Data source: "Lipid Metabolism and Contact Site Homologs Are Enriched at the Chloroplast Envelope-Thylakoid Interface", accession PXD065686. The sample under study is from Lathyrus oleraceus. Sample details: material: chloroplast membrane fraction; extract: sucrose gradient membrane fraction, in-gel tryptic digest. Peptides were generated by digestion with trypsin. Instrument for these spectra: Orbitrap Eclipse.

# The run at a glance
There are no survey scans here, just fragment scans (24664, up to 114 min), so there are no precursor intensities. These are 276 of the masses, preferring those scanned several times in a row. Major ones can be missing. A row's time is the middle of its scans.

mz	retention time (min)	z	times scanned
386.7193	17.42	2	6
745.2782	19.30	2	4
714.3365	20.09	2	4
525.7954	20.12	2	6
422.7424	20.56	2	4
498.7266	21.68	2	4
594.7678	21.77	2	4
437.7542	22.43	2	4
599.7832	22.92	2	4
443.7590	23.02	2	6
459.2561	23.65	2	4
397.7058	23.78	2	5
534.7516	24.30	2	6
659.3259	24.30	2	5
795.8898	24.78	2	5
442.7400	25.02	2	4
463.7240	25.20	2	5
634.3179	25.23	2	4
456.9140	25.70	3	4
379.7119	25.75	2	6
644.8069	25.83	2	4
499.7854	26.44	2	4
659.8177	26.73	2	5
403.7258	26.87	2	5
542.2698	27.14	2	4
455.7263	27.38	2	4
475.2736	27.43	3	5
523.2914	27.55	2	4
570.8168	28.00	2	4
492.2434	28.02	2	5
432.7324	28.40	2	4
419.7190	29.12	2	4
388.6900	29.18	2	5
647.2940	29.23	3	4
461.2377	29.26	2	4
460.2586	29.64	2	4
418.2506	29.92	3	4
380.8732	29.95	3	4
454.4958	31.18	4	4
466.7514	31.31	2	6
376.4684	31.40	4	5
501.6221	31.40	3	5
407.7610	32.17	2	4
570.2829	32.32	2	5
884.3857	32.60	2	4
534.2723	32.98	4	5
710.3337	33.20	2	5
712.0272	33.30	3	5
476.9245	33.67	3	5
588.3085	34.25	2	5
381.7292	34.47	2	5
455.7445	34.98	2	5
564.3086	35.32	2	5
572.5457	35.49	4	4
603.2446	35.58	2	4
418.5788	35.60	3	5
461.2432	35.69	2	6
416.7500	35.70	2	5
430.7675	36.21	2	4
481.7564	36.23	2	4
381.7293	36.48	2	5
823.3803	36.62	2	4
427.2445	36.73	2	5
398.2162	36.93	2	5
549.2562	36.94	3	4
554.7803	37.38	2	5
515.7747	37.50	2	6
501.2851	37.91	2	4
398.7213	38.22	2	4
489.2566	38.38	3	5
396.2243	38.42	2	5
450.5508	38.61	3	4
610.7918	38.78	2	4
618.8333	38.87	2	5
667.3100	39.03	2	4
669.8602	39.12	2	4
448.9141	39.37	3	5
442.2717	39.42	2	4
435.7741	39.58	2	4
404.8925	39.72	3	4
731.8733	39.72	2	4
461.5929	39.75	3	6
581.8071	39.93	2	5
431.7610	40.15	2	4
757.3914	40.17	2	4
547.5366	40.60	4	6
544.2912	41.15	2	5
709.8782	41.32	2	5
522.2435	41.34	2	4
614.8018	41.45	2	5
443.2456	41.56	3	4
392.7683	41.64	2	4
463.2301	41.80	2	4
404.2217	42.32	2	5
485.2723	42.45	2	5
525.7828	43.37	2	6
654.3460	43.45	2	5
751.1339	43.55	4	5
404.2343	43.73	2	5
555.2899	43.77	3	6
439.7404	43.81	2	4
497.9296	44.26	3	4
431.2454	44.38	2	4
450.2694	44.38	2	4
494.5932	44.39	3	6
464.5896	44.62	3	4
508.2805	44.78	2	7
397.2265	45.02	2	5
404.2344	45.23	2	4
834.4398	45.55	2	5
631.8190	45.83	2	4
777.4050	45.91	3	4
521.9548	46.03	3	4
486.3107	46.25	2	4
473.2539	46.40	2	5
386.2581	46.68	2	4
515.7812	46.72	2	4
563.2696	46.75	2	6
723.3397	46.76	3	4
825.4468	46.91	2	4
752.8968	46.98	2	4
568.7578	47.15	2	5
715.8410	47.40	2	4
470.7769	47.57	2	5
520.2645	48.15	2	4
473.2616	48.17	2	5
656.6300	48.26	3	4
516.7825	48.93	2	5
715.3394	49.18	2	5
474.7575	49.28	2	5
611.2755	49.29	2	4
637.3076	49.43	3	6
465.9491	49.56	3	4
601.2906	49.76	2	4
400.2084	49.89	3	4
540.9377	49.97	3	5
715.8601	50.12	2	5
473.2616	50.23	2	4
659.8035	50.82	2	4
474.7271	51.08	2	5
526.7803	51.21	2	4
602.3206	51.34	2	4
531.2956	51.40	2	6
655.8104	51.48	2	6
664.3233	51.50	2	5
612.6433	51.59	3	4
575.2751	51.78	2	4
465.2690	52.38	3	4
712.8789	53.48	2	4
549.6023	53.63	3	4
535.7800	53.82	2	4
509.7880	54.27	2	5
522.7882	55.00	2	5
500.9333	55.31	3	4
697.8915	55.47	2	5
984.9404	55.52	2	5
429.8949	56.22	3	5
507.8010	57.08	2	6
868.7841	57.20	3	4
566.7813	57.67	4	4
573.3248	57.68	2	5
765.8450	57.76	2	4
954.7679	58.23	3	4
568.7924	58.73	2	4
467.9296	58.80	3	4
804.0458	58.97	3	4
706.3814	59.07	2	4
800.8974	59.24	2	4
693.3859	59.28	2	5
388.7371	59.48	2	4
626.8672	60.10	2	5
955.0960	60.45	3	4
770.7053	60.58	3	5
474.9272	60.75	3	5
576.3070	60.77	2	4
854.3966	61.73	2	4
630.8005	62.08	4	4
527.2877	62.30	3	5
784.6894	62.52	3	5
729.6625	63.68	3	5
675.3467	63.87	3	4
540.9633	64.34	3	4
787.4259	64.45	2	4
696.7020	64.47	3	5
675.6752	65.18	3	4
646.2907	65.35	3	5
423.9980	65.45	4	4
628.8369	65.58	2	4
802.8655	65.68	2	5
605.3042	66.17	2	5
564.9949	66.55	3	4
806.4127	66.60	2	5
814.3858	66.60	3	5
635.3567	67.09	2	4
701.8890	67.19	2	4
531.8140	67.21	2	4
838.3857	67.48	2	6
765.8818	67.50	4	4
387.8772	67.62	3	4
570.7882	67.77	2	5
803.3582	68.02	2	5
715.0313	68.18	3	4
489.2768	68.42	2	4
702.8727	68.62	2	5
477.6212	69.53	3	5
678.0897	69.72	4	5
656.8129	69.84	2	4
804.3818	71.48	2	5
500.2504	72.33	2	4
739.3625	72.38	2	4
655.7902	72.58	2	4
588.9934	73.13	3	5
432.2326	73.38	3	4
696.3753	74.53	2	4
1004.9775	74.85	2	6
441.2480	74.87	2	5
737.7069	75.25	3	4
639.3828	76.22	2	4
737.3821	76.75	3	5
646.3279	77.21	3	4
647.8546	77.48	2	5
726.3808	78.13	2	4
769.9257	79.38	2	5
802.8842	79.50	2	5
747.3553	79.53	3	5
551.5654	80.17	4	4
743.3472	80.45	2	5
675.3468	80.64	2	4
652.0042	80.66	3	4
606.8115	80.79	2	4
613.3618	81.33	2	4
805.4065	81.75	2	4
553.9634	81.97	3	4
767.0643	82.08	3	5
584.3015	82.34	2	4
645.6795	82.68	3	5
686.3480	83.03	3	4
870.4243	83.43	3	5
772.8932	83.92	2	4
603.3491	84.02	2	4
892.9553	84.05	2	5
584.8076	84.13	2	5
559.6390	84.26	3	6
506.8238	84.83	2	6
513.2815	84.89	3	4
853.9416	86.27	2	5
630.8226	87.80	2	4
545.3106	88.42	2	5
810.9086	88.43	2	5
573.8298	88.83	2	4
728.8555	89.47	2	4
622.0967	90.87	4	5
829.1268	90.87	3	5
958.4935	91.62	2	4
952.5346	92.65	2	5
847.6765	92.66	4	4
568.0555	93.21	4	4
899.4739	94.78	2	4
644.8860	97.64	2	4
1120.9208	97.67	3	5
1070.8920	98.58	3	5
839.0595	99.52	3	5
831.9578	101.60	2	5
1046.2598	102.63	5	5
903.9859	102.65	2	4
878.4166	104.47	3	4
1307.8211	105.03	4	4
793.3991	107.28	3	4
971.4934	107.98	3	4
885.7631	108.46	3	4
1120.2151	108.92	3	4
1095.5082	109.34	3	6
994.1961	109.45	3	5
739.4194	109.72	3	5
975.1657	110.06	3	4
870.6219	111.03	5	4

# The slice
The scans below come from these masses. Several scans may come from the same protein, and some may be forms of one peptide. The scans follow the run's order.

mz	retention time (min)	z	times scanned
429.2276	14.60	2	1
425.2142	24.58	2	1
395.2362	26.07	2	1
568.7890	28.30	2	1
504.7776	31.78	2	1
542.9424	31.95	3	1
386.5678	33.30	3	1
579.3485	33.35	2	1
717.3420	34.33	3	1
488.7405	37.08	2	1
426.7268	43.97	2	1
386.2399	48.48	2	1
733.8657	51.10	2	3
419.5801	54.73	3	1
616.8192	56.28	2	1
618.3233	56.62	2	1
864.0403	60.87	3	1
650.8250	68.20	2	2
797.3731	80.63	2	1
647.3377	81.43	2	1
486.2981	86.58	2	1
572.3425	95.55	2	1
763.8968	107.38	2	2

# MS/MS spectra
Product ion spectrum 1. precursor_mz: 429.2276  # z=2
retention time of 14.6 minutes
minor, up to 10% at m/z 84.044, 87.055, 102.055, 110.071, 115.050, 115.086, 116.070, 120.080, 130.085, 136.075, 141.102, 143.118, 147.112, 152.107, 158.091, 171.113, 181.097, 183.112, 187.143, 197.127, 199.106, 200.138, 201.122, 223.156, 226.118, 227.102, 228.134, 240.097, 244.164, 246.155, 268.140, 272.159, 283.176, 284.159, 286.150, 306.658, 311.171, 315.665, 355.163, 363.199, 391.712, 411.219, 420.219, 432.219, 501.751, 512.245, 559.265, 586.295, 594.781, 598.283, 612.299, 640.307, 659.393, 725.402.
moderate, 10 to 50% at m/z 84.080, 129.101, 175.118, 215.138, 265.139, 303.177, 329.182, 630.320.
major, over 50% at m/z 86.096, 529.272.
Ions assigned:
  175.118 y1
  303.177 y2
  432.219 y3
  529.272 y4
  265.139 y4^2
  630.320 y5
  315.665 y5^2
  115.050 b2
  228.134 b3
  329.182 b4
  158.091 y1-NH3
  286.150 y2-NH3
  512.245 y4-NH3
  306.658 y5-H2O^2
  363.199 y6-H2O^2
  391.712 y7-H2O^2
  311.171 b4-H2O
  87.055 a2
  200.138 a3
  420.219 precursor-H2O^2
  143.118 internal GL-CO
  171.113 internal GL
  181.097 internal TP-H2O
  187.143 internal LT-CO
  197.127 internal LT-H2O
  199.106 internal TP
  215.138 internal LT
  227.102 internal PE
  272.159 internal GLT
  355.163 internal PEQ
  84.044 E-H2O immonium
  86.096 L/I immonium
  102.055 E immonium
Peptide candidates: {"GGLTPEQR": "confident"}

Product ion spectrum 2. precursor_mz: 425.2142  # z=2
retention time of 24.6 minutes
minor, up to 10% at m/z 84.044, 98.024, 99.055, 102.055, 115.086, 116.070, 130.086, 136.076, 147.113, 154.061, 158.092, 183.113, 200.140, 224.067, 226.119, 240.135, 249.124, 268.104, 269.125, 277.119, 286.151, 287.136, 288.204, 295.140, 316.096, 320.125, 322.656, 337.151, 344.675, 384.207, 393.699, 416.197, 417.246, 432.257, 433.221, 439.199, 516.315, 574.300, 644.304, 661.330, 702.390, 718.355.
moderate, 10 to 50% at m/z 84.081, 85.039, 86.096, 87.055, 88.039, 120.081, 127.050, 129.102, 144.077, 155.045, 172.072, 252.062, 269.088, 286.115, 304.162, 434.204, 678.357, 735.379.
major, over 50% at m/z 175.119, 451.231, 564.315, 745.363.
Ions assigned:
  175.119 y1
  304.162 y2
  451.231 y3
  564.315 y4
  678.357 y5
  735.379 y6
  172.072 b2
  286.115 b3
  158.092 y1-NH3
  286.151 y2-H2O
  287.136 y2-NH3
  433.221 y3-H2O
  434.204 y3-NH3
  661.330 y5-NH3
  718.355 y6-NH3
  154.061 b2-H2O
  155.045 b2-NH3
  268.104 b3-H2O
  269.088 b3-NH3
  87.055 a1
  144.077 a2
  249.124 internal FE-CO
  277.119 internal FE
  84.044 E-H2O immonium
  86.096 L/I immonium
  102.055 E immonium
  120.081 F immonium
Peptide candidates: {"NGNIFER": "confident"}

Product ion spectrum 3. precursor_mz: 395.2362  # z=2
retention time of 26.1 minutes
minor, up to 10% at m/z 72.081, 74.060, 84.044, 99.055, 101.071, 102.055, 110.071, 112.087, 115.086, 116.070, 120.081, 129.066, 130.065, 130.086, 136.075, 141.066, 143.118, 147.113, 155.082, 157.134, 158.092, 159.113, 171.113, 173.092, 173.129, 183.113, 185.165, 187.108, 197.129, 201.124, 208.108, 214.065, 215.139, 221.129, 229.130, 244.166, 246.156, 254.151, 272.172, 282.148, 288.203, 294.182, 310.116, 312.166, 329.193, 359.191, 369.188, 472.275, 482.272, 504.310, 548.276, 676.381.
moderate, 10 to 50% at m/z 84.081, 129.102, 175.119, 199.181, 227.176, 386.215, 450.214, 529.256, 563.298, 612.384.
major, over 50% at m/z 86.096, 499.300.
Ions assigned:
  175.119 y1
  246.156 y2
  450.214 y4
  563.298 y5
  676.381 y6
  227.176 b2
  158.092 y1-NH3
  229.130 y2-NH3
  329.193 y3-CH4SO
  386.215 y4-CH4SO
  499.300 y5-CH4SO
  612.384 y6-CH4SO
  199.181 a2
  143.118 internal IG-CO
  171.113 internal IG
  86.096 L/I immonium
  112.087 R-NH3 immonium
Peptide candidates: {"ILIGM(ox)AR": "confident"}

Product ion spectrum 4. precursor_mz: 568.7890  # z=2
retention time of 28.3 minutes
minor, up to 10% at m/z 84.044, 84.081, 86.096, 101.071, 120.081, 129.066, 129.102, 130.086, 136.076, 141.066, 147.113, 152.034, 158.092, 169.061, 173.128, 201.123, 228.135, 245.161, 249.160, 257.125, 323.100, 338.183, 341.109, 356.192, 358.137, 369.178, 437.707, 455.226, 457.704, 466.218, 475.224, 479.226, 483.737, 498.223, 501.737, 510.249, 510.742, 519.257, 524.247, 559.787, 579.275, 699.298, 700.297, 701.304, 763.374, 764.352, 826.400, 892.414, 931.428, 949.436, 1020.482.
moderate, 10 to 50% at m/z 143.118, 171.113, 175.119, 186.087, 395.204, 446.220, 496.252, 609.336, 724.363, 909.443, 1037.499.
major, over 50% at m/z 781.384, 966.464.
Ions assigned:
  175.119 y1
  338.183 y2
  395.204 y3
  496.252 y4
  609.336 y5
  724.363 y6
  781.384 y7
  909.443 y8
  455.226 y8^2
  966.464 y9
  483.737 y9^2
  1037.499 y10
  519.257 y10^2
  171.113 b2
  228.135 b3
  356.192 b4
  158.092 y1-NH3
  479.226 y4-NH3
  763.374 y7-H2O
  764.352 y7-NH3
  892.414 y8-NH3
  446.220 y8-H2O^2
  949.436 y9-NH3
  475.224 y9-NH3^2
  1020.482 y10-NH3
  510.249 y10-H2O^2
  510.742 y10-NH3^2
  143.118 a2
  559.787 precursor-H2O^2
  129.066 internal AG
  186.087 internal GQ
  257.125 internal AGQ
  358.137 internal GQGD
  84.044 Q-NH3 immonium
  86.096 L/I immonium
  101.071 Q immonium
  136.076 Y immonium
Peptide candidates: {"VAGQGDLTGYR": "confident"}

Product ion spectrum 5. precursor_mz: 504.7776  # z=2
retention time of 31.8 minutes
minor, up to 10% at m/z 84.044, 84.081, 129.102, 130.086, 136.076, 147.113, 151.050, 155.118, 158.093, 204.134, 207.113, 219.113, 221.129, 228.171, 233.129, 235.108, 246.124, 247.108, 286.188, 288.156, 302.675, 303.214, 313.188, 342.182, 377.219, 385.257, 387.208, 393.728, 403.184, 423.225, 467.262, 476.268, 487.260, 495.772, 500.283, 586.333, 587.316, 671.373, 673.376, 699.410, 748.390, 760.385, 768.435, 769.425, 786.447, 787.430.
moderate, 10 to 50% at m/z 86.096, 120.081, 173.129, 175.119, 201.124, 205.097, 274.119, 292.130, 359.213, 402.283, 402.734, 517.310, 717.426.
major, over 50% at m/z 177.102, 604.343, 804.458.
Ions assigned:
  175.119 y1
  303.214 y2
  402.283 y3
  517.310 y4
  604.343 y5
  302.675 y5^2
  717.426 y6
  359.213 y6^2
  804.458 y7
  402.734 y7^2
  476.268 y8^2
  205.097 b2
  292.130 b3
  158.093 y1-NH3
  286.188 y2-NH3
  385.257 y3-NH3
  500.283 y4-NH3
  586.333 y5-H2O
  587.316 y5-NH3
  699.410 y6-H2O
  786.447 y7-H2O
  787.430 y7-NH3
  393.728 y7-H2O^2
  467.262 y8-H2O^2
  274.119 b3-H2O
  387.208 b4-H2O
  177.102 a2
  495.772 precursor-H2O^2
  173.129 internal SI-CO
  201.124 internal SI
  207.113 internal FS-CO
  228.171 internal VK
  235.108 internal FS
  288.156 internal SIS
  403.184 internal SISD
  84.081 K-NH3 immonium
  86.096 L/I immonium
  120.081 F immonium
Peptide candidates: {"GFSISDVKR": "confident"}

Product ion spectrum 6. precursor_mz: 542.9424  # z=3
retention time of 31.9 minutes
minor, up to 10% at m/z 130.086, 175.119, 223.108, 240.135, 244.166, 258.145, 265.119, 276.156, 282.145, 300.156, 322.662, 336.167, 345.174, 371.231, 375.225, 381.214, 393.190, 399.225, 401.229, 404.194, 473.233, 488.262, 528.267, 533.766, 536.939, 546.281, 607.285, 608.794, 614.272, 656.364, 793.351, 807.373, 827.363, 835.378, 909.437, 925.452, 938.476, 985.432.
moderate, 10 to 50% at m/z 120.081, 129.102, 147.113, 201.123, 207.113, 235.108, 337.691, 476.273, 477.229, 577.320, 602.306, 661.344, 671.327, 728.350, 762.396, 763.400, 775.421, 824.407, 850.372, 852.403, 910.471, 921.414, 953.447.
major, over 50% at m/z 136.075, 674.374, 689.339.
Ions assigned:
  147.113 y1
  276.156 y2
  375.225 y3
  476.273 y4
  577.320 y5
  674.374 y6
  337.691 y6^2
  775.421 y7
  401.229 b3
  488.262 b4
  602.306 b5
  689.339 b6
  345.174 b6^2
  852.403 b7
  953.447 b8
  477.229 b8^2
  129.102 y1-H2O
  130.086 y1-NH3
  258.145 y2-H2O
  656.364 y6-H2O
  671.327 b6-H2O
  336.167 b6-H2O^2
  835.378 b7-NH3
  661.344 a6
  824.407 a7
  925.452 a8
  536.939 precursor-H2O^3
  201.123 internal TV
  207.113 internal FS-CO
  235.108 internal FS
  265.119 internal YT
  282.145 internal TPT-H2O
  300.156 internal TPT
  399.225 internal PTTV
  528.267 internal PTTVE
  120.081 F immonium
  136.075 Y immonium
Peptide candidates: {"RPFSNSYTPTTVEK": "confident"}

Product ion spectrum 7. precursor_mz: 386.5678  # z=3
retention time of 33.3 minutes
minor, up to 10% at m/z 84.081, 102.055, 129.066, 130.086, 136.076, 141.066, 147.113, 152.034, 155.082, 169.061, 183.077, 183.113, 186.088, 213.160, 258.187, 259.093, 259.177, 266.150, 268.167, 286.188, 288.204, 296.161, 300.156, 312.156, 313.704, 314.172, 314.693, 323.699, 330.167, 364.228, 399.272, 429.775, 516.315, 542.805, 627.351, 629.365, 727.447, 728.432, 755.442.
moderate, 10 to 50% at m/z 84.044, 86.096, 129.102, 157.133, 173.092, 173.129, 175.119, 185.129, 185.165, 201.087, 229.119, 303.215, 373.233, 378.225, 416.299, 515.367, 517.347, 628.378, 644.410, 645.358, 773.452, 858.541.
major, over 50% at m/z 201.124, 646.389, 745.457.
Ions assigned:
  175.119 y1
  303.215 y2
  416.299 y3
  517.347 y4
  259.177 y4^2
  646.389 y5
  323.699 y5^2
  745.457 y6
  373.233 y6^2
  858.541 y7
  429.775 y7^2
  229.119 b2
  300.156 b3
  286.188 y2-NH3
  399.272 y3-NH3
  628.378 y5-H2O
  629.365 y5-NH3
  314.693 y5-H2O^2
  727.447 y6-H2O
  728.432 y6-NH3
  364.228 y6-H2O^2
  201.124 a2
  157.133 internal AI-CO
  173.092 internal EA-CO
  183.077 internal EA-H2O
  185.129 internal AI
  185.165 internal IV-CO
  201.087 internal EA
  213.160 internal IV
  296.161 internal EAI-H2O
  312.156 internal VET-H2O
  314.172 internal EAI
  330.167 internal VET
  84.044 E-H2O immonium
  84.081 K-NH3 immonium
  86.096 L/I immonium
  102.055 E immonium
Peptide candidates: {"VEAIVETIKR": "confident"}

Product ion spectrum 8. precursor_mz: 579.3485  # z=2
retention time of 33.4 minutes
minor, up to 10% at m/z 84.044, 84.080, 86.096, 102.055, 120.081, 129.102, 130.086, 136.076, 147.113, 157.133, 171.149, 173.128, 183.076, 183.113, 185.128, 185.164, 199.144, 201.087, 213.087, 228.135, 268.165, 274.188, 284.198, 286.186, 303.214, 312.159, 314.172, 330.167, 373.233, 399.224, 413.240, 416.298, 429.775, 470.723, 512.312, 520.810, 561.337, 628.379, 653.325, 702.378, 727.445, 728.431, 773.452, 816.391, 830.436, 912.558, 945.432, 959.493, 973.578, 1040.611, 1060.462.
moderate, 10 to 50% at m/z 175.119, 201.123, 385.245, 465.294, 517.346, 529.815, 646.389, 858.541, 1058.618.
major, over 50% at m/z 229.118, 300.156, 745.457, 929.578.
The same neutral mass as scan 7, at another charge and at about the same time. The peaks in common include that scan's y2, y3, y4, y5, y6, y6^2, y7 and y7^2.
Ions assigned:
  175.119 y1
  303.214 y2
  416.298 y3
  517.346 y4
  646.389 y5
  745.457 y6
  373.233 y6^2
  858.541 y7
  429.775 y7^2
  929.578 y8
  465.294 y8^2
  1058.618 y9
  529.815 y9^2
  229.118 b2
  300.156 b3
  413.240 b4
  512.312 b5
  286.186 y2-NH3
  628.379 y5-H2O
  727.445 y6-H2O
  728.431 y6-NH3
  912.558 y8-NH3
  1040.611 y9-H2O
  520.810 y9-H2O^2
  201.123 a2
  385.245 a4
  157.133 internal AI-CO
  183.076 internal EA-H2O
  185.128 internal AI
  201.087 internal EA
  284.198 internal AIV
  314.172 internal EAI
  330.167 internal VET
  84.044 E-H2O immonium
  84.080 K-NH3 immonium
  86.096 L/I immonium
  102.055 E immonium
Peptide candidates: {"VEAIVETIKR": "confident"}

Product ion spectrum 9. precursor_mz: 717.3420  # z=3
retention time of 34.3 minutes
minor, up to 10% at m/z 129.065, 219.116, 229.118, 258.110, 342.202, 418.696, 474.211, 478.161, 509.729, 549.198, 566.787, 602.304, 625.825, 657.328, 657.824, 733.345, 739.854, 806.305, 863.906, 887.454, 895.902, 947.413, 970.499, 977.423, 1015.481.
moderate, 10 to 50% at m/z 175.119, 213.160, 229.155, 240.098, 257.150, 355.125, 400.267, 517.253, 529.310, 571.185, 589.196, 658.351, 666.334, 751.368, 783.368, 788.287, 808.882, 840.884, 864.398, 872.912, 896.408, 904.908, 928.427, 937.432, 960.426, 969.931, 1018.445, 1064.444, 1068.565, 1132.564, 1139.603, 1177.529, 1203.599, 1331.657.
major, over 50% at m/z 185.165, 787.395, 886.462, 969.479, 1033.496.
Ions assigned:
  175.119 y1
  400.267 y3
  529.310 y4
  658.351 y5
  787.395 y6
  886.462 y7
  1033.496 y8
  517.253 y8^2
  1132.564 y9
  566.787 y9^2
  1203.599 y10
  602.304 y10^2
  1331.657 y11
  666.334 y11^2
  739.854 y12^2
  783.368 y13^2
  840.884 y14^2
  904.908 y15^2
  213.160 b2
  342.202 b3
  947.413 b8
  1018.445 b9
  1015.481 y8-H2O
  1068.565 y9-CH4SO
  1139.603 y10-CH4SO
  657.328 y11-H2O^2
  657.824 y11-NH3^2
  751.368 y13-CH4SO^2
  808.882 y14-CH4SO^2
  872.912 y15-CH4SO^2
  895.902 y15-H2O^2
  960.426 y16-H2O^2
  185.165 a2
  229.118 internal VE
  240.098 internal EQ-H2O
  258.110 internal EQ
  478.161 internal QDSM(ox)
Peptide candidates: {"LVEQDSM(ox)QAVM(ox)VEEEPKR": "confident"}

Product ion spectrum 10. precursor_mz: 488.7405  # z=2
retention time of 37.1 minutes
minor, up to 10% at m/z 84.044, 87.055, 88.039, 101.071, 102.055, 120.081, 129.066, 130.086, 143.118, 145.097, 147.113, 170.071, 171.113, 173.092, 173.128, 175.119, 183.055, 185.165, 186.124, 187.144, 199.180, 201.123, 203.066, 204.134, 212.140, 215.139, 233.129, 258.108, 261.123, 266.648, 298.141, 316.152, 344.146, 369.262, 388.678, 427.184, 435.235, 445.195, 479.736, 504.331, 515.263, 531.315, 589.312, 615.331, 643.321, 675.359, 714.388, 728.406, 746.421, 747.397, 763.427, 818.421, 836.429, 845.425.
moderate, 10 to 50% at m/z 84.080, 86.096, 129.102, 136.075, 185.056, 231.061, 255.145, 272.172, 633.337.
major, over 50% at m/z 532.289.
Ions assigned:
  175.119 y1
  272.172 y2
  435.235 y3
  532.289 y4
  266.648 y4^2
  633.337 y5
  746.421 y6
  231.061 b2
  344.146 b3
  445.195 b4
  255.145 y2-NH3
  515.263 y4-NH3
  615.331 y5-H2O
  728.406 y6-H2O
  427.184 b4-H2O
  88.039 a1
  203.066 a2
  316.152 a3
  479.736 precursor-H2O^2
  187.144 internal LT-CO
  215.139 internal LT
  233.129 internal PY-CO
  261.123 internal PY
  86.096 L/I immonium
  136.075 Y immonium
Peptide candidates: {"DDLTPYPR": "confident"}

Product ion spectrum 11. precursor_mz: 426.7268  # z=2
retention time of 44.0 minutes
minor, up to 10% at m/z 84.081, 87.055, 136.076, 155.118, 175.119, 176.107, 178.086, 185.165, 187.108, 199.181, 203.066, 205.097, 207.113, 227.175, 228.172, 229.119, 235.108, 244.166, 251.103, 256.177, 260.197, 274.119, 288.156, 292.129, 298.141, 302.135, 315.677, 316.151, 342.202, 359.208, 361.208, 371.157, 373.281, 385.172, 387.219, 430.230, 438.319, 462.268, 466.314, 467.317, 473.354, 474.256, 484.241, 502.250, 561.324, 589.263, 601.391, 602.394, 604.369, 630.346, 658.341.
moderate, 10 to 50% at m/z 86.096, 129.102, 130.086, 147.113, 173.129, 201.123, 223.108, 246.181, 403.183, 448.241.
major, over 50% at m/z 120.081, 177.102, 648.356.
Relative to scan 5, the neutral mass is about 156.10 Da lighter. Shared peaks include scan 5's b2 and b3. Moved by the same mass: that scan's y2 to 147.113 (y1 here), y3 to 246.181 (y2 here), y4 to 361.208 (y3 here), y5 to 448.241 (y4 here), y6 to 561.324 (y5 here).
Ions assigned:
  147.113 y1
  246.181 y2
  361.208 y3
  448.241 y4
  561.324 y5
  648.356 y6
  205.097 b2
  292.129 b3
  129.102 y1-H2O
  130.086 y1-NH3
  228.172 y2-H2O
  430.230 y4-H2O
  630.346 y6-H2O
  315.677 y6-H2O^2
  274.119 b3-H2O
  589.263 b6-H2O
  177.102 a2
  173.129 internal SI-CO
  201.123 internal SI
  203.066 internal SD
  207.113 internal FS-CO
  235.108 internal FS
  288.156 internal SIS
  298.141 internal ISD-H2O
  302.135 internal SDV
  316.151 internal ISD
  403.183 internal SISD
  84.081 K-NH3 immonium
  86.096 L/I immonium
  120.081 F immonium
Peptide candidates: {"GFSISDVK": "confident"}

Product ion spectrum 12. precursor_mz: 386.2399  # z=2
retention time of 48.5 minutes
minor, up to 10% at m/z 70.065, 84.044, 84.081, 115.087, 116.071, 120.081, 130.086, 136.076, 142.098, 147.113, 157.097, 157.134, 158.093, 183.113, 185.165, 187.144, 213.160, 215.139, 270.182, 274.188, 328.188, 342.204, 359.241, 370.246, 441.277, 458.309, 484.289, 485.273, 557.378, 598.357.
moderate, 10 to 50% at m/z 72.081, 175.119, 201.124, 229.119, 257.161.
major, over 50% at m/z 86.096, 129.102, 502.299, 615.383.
Ions assigned: none
Peptide candidates: no reliable match

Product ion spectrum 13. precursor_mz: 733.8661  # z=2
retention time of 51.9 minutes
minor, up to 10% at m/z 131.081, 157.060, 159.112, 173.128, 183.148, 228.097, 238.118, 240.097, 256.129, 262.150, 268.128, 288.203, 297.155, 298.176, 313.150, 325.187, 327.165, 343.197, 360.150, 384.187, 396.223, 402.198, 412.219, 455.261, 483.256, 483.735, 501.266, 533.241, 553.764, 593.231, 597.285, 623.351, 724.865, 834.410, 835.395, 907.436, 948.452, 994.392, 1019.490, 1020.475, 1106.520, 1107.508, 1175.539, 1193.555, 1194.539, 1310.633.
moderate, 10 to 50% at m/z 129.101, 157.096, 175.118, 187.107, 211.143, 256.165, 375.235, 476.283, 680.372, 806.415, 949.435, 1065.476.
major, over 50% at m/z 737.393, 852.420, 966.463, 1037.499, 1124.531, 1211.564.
Ions assigned: none
Peptide candidates: no confident match

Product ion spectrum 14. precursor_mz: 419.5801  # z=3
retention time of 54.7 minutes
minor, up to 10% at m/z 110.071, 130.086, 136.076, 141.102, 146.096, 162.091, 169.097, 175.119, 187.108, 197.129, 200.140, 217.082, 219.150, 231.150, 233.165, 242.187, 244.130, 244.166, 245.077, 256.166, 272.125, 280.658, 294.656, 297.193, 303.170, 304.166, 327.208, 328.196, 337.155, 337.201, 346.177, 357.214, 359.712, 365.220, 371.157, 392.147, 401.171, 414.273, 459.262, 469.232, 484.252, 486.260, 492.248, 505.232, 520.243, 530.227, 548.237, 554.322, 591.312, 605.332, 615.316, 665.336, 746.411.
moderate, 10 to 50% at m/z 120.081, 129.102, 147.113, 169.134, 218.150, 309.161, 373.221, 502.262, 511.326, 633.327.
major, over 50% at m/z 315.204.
Ions assigned:
  147.113 y1
  218.150 y2
  315.204 y3
  414.273 y4
  511.326 y5
  256.166 y5^2
  242.187 b2
  357.214 b3
  486.260 b4
  633.327 b5
  746.411 b6
  129.102 y1-H2O
  130.086 y1-NH3
  200.140 y2-H2O
  297.193 y3-H2O
  469.232 b4-NH3
  615.316 b5-H2O
  605.332 a5
  141.102 internal PA-CO
  169.097 internal PA
  169.134 internal PV-CO
  197.129 internal PV
  217.082 internal DE-CO
  244.130 internal KD
  245.077 internal DE
  365.220 internal PVPA
  392.147 internal DEF
  505.232 internal DEFL
  520.243 internal KDEF
  120.081 F immonium
Peptide candidates: {"LKDEFLPVPAK": "confident"}

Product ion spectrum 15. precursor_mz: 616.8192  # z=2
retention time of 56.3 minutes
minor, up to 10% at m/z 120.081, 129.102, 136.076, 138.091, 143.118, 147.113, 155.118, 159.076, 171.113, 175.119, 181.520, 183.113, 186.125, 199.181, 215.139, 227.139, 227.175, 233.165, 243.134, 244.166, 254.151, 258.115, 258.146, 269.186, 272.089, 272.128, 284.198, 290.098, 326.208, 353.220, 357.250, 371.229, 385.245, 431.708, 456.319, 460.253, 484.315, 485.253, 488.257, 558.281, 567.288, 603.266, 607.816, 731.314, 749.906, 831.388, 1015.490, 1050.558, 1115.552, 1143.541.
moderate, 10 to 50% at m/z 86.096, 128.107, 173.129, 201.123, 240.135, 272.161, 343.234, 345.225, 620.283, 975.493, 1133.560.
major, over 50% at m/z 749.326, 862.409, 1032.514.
Ions assigned:
  175.119 y1
  345.225 y3
  460.253 y4
  620.283 y5
  749.326 y6
  862.409 y7
  431.708 y7^2
  975.493 y8
  1032.514 y9
  1133.560 y10
  567.288 y10^2
  201.123 b2
  258.146 b3
  371.229 b4
  484.315 b5
  731.314 y6-H2O
  1015.490 y9-NH3
  1115.552 y10-H2O
  558.281 y10-H2O^2
  183.113 b2-H2O
  240.135 b3-H2O
  353.220 b4-H2O
  173.129 a2
  343.234 a4
  456.319 a5
  607.816 precursor-H2O^2
  143.118 internal GL-CO
  159.076 internal TG
  171.113 internal GL
  199.181 internal LL-CO
  215.139 internal LE-CO
  227.175 internal LL
  243.134 internal LE
  254.151 internal TGL-H2O
  272.161 internal TGL
  284.198 internal GLL
  385.245 internal TGLL
  86.096 L/I immonium
Peptide candidates: {"VTGLLEC(cam)DGIR": "confident"}

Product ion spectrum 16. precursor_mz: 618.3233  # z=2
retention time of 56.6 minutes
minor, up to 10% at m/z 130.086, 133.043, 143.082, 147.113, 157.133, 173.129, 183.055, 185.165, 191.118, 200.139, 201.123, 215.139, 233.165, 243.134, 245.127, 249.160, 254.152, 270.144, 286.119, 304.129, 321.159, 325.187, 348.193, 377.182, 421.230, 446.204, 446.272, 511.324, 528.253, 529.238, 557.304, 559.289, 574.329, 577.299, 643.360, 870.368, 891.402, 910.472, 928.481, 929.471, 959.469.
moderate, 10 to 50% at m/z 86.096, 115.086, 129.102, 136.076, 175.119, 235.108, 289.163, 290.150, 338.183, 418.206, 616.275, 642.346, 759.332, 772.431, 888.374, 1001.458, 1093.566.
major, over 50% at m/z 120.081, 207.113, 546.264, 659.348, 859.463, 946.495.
Ions assigned:
  175.119 y1
  289.163 y2
  418.206 y3
  546.264 y4
  659.348 y5
  772.431 y6
  859.463 y7
  946.495 y8
  1093.566 y9
  143.082 b2
  290.150 b3
  377.182 b4
  577.299 b6
  528.253 y4-H2O
  529.238 y4-NH3
  421.230 y7-H2O^2
  928.481 y8-H2O
  446.204 b5-H2O
  559.289 b6-H2O
  929.471 b9-H2O
  115.086 a2
  173.129 internal SL-CO
  201.123 internal SL
  207.113 internal FS-CO
  235.108 internal FS
  86.096 L/I immonium
  120.081 F immonium
Peptide candidates: {"AAFSSLIQENR": "confident"}

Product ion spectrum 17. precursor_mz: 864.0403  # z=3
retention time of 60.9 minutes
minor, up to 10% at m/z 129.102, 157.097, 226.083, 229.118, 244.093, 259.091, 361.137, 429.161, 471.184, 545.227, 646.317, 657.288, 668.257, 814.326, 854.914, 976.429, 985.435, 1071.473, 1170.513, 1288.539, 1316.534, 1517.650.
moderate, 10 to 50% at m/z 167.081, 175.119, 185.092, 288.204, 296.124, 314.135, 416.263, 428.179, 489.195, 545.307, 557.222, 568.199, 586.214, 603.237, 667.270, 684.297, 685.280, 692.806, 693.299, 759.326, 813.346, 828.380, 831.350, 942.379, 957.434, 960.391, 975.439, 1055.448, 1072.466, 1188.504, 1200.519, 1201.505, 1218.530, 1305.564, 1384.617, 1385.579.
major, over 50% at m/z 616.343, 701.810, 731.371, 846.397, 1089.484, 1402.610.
Ions assigned:
  175.119 y1
  288.204 y2
  416.263 y3
  545.307 y4
  616.343 y5
  731.371 y6
  846.397 y7
  975.439 y8
  1089.484 y9
  1218.530 y10
  1305.564 y11
  1402.610 y12
  701.810 y12^2
  1517.650 y13
  759.326 y13^2
  361.137 b4
  489.195 b5
  603.237 b6
  831.350 b8
  960.391 b9
  1188.504 b11
  828.380 y7-H2O
  957.434 y8-H2O
  1071.473 y9-H2O
  1072.466 y9-NH3
  1200.519 y10-H2O
  1201.505 y10-NH3
  1288.539 y11-NH3
  1385.579 y12-NH3
  692.806 y12-H2O^2
  693.299 y12-NH3^2
  985.435 y17-H2O^2
  471.184 b5-H2O
  586.214 b6-NH3
  684.297 b7-H2O
  685.280 b7-NH3
  813.346 b8-H2O
  814.326 b8-NH3
  942.379 b9-H2O
  157.097 internal PS-CO
  167.081 internal PS-H2O
  185.092 internal PS
  229.118 internal VE
  244.093 internal DQ
  259.091 internal EE
  296.124 internal PSE-H2O
  314.135 internal PSE
  428.179 internal PSEN
  429.161 internal DPSE
  557.222 internal PSENE
Peptide candidates: {"SGTDQNVEELDPSENEDDAEQLR": "confident"}

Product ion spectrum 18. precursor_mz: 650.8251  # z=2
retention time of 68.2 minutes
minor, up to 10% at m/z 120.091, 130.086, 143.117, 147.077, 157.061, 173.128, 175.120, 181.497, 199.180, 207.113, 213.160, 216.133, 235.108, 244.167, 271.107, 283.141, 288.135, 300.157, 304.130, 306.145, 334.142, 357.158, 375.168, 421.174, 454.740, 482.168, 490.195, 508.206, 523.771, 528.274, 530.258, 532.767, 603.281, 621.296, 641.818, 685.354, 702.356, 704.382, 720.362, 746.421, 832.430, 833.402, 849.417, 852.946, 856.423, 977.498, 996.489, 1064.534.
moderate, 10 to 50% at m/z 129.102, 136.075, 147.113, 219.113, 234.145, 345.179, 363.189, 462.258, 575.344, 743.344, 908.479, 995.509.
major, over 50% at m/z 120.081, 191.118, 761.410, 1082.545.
Ions assigned:
  147.113 y1
  234.145 y2
  363.189 y3
  462.258 y4
  575.344 y5
  704.382 y6
  761.410 y7
  908.479 y8
  454.740 y8^2
  995.509 y9
  1082.545 y10
  219.113 b2
  306.145 b3
  129.102 y1-H2O
  130.086 y1-NH3
  216.133 y2-H2O
  345.179 y3-H2O
  977.498 y9-H2O
  1064.534 y10-H2O
  532.767 y10-H2O^2
  288.135 b3-H2O
  375.168 b4-H2O
  191.118 a2
  641.818 precursor-H2O^2
  207.113 internal FS-CO
  213.160 internal IV
  235.108 internal FS
  300.157 internal GEI
  334.142 internal FGE
  421.174 internal SFGE
  120.081 F immonium
Peptide candidates: {"AFSSFGEIVESK": "confident"}

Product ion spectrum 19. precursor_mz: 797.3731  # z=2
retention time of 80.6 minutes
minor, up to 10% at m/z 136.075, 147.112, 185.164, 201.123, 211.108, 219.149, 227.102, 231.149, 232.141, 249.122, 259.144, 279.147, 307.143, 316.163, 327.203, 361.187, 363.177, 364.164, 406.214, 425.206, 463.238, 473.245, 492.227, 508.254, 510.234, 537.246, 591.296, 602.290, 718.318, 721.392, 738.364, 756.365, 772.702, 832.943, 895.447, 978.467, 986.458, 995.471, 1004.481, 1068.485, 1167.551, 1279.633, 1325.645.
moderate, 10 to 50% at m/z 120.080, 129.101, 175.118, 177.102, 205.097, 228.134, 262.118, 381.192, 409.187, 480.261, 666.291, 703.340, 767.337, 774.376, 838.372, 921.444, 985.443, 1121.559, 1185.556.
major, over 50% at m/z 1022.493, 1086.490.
Ions assigned:
  175.118 y1
  537.246 y4
  666.291 y5
  767.337 y6
  838.372 y7
  985.443 y8
  1086.490 y9
  205.097 b2
  262.118 b3
  409.187 b4
  508.254 b5
  756.365 b7
  1185.556 b11
  473.245 y4-CH4SO
  602.290 y5-CH4SO
  703.340 y6-CH4SO
  774.376 y7-CH4SO
  921.444 y8-CH4SO
  1022.493 y9-CH4SO
  1068.485 y9-H2O
  1121.559 y10-CH4SO
  1325.645 y12-CH4SO
  591.296 b6-H2O
  738.364 b7-H2O
  1167.551 b11-H2O
  177.102 a2
  381.192 a4
  480.261 a5
  201.123 internal VT
  249.122 internal TF
  120.080 F immonium
Peptide candidates: {"GFGFVTFATEQSM(ox)R": "confident"}

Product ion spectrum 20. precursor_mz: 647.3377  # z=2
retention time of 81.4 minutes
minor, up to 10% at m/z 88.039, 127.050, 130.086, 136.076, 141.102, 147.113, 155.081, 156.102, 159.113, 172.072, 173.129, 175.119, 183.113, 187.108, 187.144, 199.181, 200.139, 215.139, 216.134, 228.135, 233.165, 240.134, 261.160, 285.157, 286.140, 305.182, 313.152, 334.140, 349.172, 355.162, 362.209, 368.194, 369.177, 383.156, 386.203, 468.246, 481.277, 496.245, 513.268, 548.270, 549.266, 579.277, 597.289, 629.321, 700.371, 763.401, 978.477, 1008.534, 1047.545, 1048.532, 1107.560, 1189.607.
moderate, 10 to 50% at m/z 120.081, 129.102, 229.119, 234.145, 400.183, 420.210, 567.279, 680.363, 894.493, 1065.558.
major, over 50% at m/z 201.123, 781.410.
Ions assigned:
  147.113 y1
  234.145 y2
  349.172 y3
  420.210 y4
  567.279 y5
  680.363 y6
  781.410 y7
  894.493 y8
  1008.534 y9
  1065.558 y10
  229.119 b2
  286.140 b3
  400.183 b4
  513.268 b5
  129.102 y1-H2O
  130.086 y1-NH3
  216.134 y2-H2O
  549.266 y5-H2O
  763.401 y7-H2O
  1047.545 y10-H2O
  1048.532 y10-NH3
  383.156 b4-NH3
  496.245 b5-NH3
  597.289 b6-NH3
  88.039 a1
  201.123 a2
  172.072 internal GN
  187.144 internal IT-CO
  200.139 internal NI-CO
  215.139 internal IT
  228.135 internal NI
  233.165 internal LF-CO
  261.160 internal LF
  285.157 internal IGN
  334.140 internal FAD
  362.209 internal TLF
  386.203 internal GNIT
  120.081 F immonium
Peptide candidates: {"DIGNITLFADSK": "confident"}

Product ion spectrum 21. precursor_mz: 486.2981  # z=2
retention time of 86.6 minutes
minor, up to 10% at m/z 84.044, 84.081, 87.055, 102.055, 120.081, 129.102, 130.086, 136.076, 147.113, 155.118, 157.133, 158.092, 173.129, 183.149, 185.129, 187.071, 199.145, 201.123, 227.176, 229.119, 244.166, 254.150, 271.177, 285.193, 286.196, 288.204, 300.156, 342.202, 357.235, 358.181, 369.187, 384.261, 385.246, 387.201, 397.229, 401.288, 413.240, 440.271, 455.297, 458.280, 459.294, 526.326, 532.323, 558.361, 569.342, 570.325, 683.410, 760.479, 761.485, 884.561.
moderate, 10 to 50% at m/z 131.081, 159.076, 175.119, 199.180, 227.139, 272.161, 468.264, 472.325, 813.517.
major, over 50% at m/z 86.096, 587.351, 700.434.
Ions assigned:
  175.119 y1
  288.204 y2
  401.288 y3
  472.325 y4
  587.351 y5
  700.434 y6
  813.517 y7
  884.561 y8
  159.076 b2
  272.161 b3
  385.246 b4
  158.092 y1-NH3
  271.177 y2-NH3
  384.261 y3-NH3
  455.297 y4-NH3
  569.342 y5-H2O
  570.325 y5-NH3
  683.410 y6-NH3
  254.150 b3-H2O
  131.081 a2
  244.166 a3
  157.133 internal AL-CO
  185.129 internal AL
  187.071 internal DA
  199.180 internal LL-CO
  201.123 internal LD-CO
  227.176 internal LL
  229.119 internal LD
  300.156 internal LDA
  342.202 internal LLD
  413.240 internal ALLD
  86.096 L/I immonium
Peptide candidates: {"SALLDALLR": "confident"}

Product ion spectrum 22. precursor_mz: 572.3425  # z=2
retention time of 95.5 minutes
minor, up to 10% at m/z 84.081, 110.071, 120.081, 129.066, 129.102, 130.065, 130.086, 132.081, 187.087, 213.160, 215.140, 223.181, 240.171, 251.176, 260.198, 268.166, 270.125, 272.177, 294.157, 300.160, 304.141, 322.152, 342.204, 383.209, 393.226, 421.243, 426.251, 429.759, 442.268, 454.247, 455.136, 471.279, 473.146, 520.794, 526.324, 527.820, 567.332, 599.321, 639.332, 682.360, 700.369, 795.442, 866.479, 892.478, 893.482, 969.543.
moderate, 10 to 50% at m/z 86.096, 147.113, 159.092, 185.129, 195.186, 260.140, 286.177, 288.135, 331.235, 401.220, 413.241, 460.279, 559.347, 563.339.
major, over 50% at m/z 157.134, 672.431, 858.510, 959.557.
Ions assigned:
  147.113 y1
  260.198 y2
  331.235 y3
  460.279 y4
  559.347 y5
  672.431 y6
  858.510 y7
  429.759 y7^2
  959.557 y8
  185.129 b2
  286.177 b3
  129.102 y1-H2O
  130.086 y1-NH3
  442.268 y4-H2O
  421.243 y7-NH3^2
  471.279 y8-H2O^2
  527.820 y9-H2O^2
  268.166 b3-H2O
  454.247 b4-H2O
  567.332 b5-H2O
  795.442 b7-H2O
  866.479 b8-H2O
  157.134 a2
  563.339 precursor-H2O^2
  213.160 internal LV
  215.140 internal LT
  260.140 internal TW-CO
  270.125 internal TW-H2O
  288.135 internal TW
  342.204 internal LVE
  383.209 internal LTW-H2O
  401.220 internal LTW
  413.241 internal LVEA
  84.081 K-NH3 immonium
  86.096 L/I immonium
  159.092 W immonium
Peptide candidates: {"ALTWLVEALK": "confident"}

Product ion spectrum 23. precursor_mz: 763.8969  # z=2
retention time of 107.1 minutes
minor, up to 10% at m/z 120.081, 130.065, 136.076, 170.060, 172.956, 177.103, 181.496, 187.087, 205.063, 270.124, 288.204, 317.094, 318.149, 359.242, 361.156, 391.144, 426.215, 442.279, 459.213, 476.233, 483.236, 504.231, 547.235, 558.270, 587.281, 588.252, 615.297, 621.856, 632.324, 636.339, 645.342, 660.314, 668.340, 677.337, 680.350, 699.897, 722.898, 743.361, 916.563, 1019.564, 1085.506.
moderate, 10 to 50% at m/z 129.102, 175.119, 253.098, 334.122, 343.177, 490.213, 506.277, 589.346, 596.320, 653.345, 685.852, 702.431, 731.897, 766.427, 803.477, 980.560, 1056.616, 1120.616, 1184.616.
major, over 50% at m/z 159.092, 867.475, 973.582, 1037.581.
Ions assigned:
  175.119 y1
  288.204 y2
  359.242 y3
  506.277 y4
  653.345 y5
  766.427 y6
  867.475 y7
  980.560 y8
  1037.581 y9
  1184.616 y10
  685.852 y11^2
  343.177 b3
  490.213 b4
  547.235 b5
  660.314 b6
  442.279 y4-CH4SO
  589.346 y5-CH4SO
  702.431 y6-CH4SO
  803.477 y7-CH4SO
  916.563 y8-CH4SO
  973.582 y9-CH4SO
  1019.564 y9-H2O
  1120.616 y10-CH4SO
  677.337 y11-NH3^2
  426.215 b4-CH4SO
  483.236 b5-CH4SO
  596.320 b6-CH4SO
  743.361 b7-H2O
  129.102 a2
  632.324 a6
  731.897 precursor-CH4SO^2
  205.063 internal M(ox)G
  318.149 internal M(ox)GL
  334.122 internal WM(ox)
  391.144 internal WM(ox)G
  504.231 internal WM(ox)GL
  120.081 F immonium
  159.092 W immonium
Peptide candidates: {"GVWM(ox)GLTLFM(ox)ALR": "confident"}

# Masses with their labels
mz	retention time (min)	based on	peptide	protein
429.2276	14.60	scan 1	GGLTPEQR	Uncharacterized protein (A0A9D4VX10)
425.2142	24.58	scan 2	NGNIFER	Uncharacterized protein (A0A9D4VX10)
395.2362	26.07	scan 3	ILIGM(ox)AR	Acetyltransferase tap2 (A0A9D5AYK9)
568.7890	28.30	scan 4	VAGQGDLTGYR	Miro domain-containing protein (A0A9D4XTB1)
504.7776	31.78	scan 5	GFSISDVKR	Protein DETOXIFICATION (A0A9D4Y6A6)
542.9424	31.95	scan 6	RPFSNSYTPTTVEK	Miro domain-containing protein (A0A9D4XTB1)
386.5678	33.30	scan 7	VEAIVETIKR	atpE
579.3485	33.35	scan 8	VEAIVETIKR	atpE
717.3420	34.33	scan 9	LVEQDSM(ox)QAVM(ox)VEEEPKR	Septum site-determining protein minD chloroplastic (A0A9D5GWZ4)
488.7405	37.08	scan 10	DDLTPYPR	Miro domain-containing protein (A0A9D4XTB1)
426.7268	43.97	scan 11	GFSISDVK	Protein DETOXIFICATION (A0A9D4Y6A6)
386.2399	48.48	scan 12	unknown	-
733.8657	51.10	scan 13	unknown	-
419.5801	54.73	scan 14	LKDEFLPVPAK	Miro domain-containing protein (A0A9D4XTB1)
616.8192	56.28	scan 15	VTGLLEC(cam)DGIR	Septum site-determining protein minD chloroplastic (A0A9D5GWZ4)
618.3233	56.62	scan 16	AAFSSLIQENR	phosphoribosylanthranilate isomerase (A0A9D4WSI9)
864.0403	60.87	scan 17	SGTDQNVEELDPSENEDDAEQLR	Ribosome-binding factor A (A0A9D4WGJ5)
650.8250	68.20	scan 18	AFSSFGEIVESK	RRM domain-containing protein (A0A9D5AC37)
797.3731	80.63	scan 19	GFGFVTFATEQSM(ox)R	a variant or close relative of RRM domain-containing protein (A0A9D5AC37)
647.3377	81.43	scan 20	DIGNITLFADSK	Acetyltransferase tap2 (A0A9D5AYK9)
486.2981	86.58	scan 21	SALLDALLR	Miro domain-containing protein (A0A9D4XTB1)
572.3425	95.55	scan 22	ALTWLVEALK	Septum site-determining protein minD chloroplastic (A0A9D5GWZ4)
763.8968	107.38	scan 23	GVWM(ox)GLTLFM(ox)ALR	Protein DETOXIFICATION (A0A9D4Y6A6)

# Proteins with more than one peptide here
- Scans 1 and 2: 2 peptides of Uncharacterized protein (KIW84_076172, A0A9D4VX10). These scans cover residues 79-85 and 105-112 of its 115 residues.
- Scans 3 and 20: 2 peptides of Acetyltransferase tap2 (KIW84_033881, A0A9D5AYK9). These scans cover residues 214-220 and 261-272 of its 298 residues.
- Scans 4, 6, 10, 14 and 21: 5 peptides of Miro domain-containing protein (KIW84_032222, A0A9D4XTB1). These scans cover residues 301-311, 447-469, 533-543 and 553-560 of its 653 residues.
- Scans 5, 11 and 23: 3 peptides of Protein DETOXIFICATION (KIW84_020029, A0A9D4Y6A6). These scans cover residues 127-135 and 557-569 of its 598 residues.
- Scans 9, 15 and 22: 3 peptides of Septum site-determining protein minD chloroplastic (KIW84_012691, A0A9D5GWZ4). These scans cover residues 159-168, 229-239 and 312-329 of its 337 residues.
- Scans 18 and 19: 2 peptides of RRM domain-containing protein (KIW84_050180, A0A9D5AC37) or of its close relatives.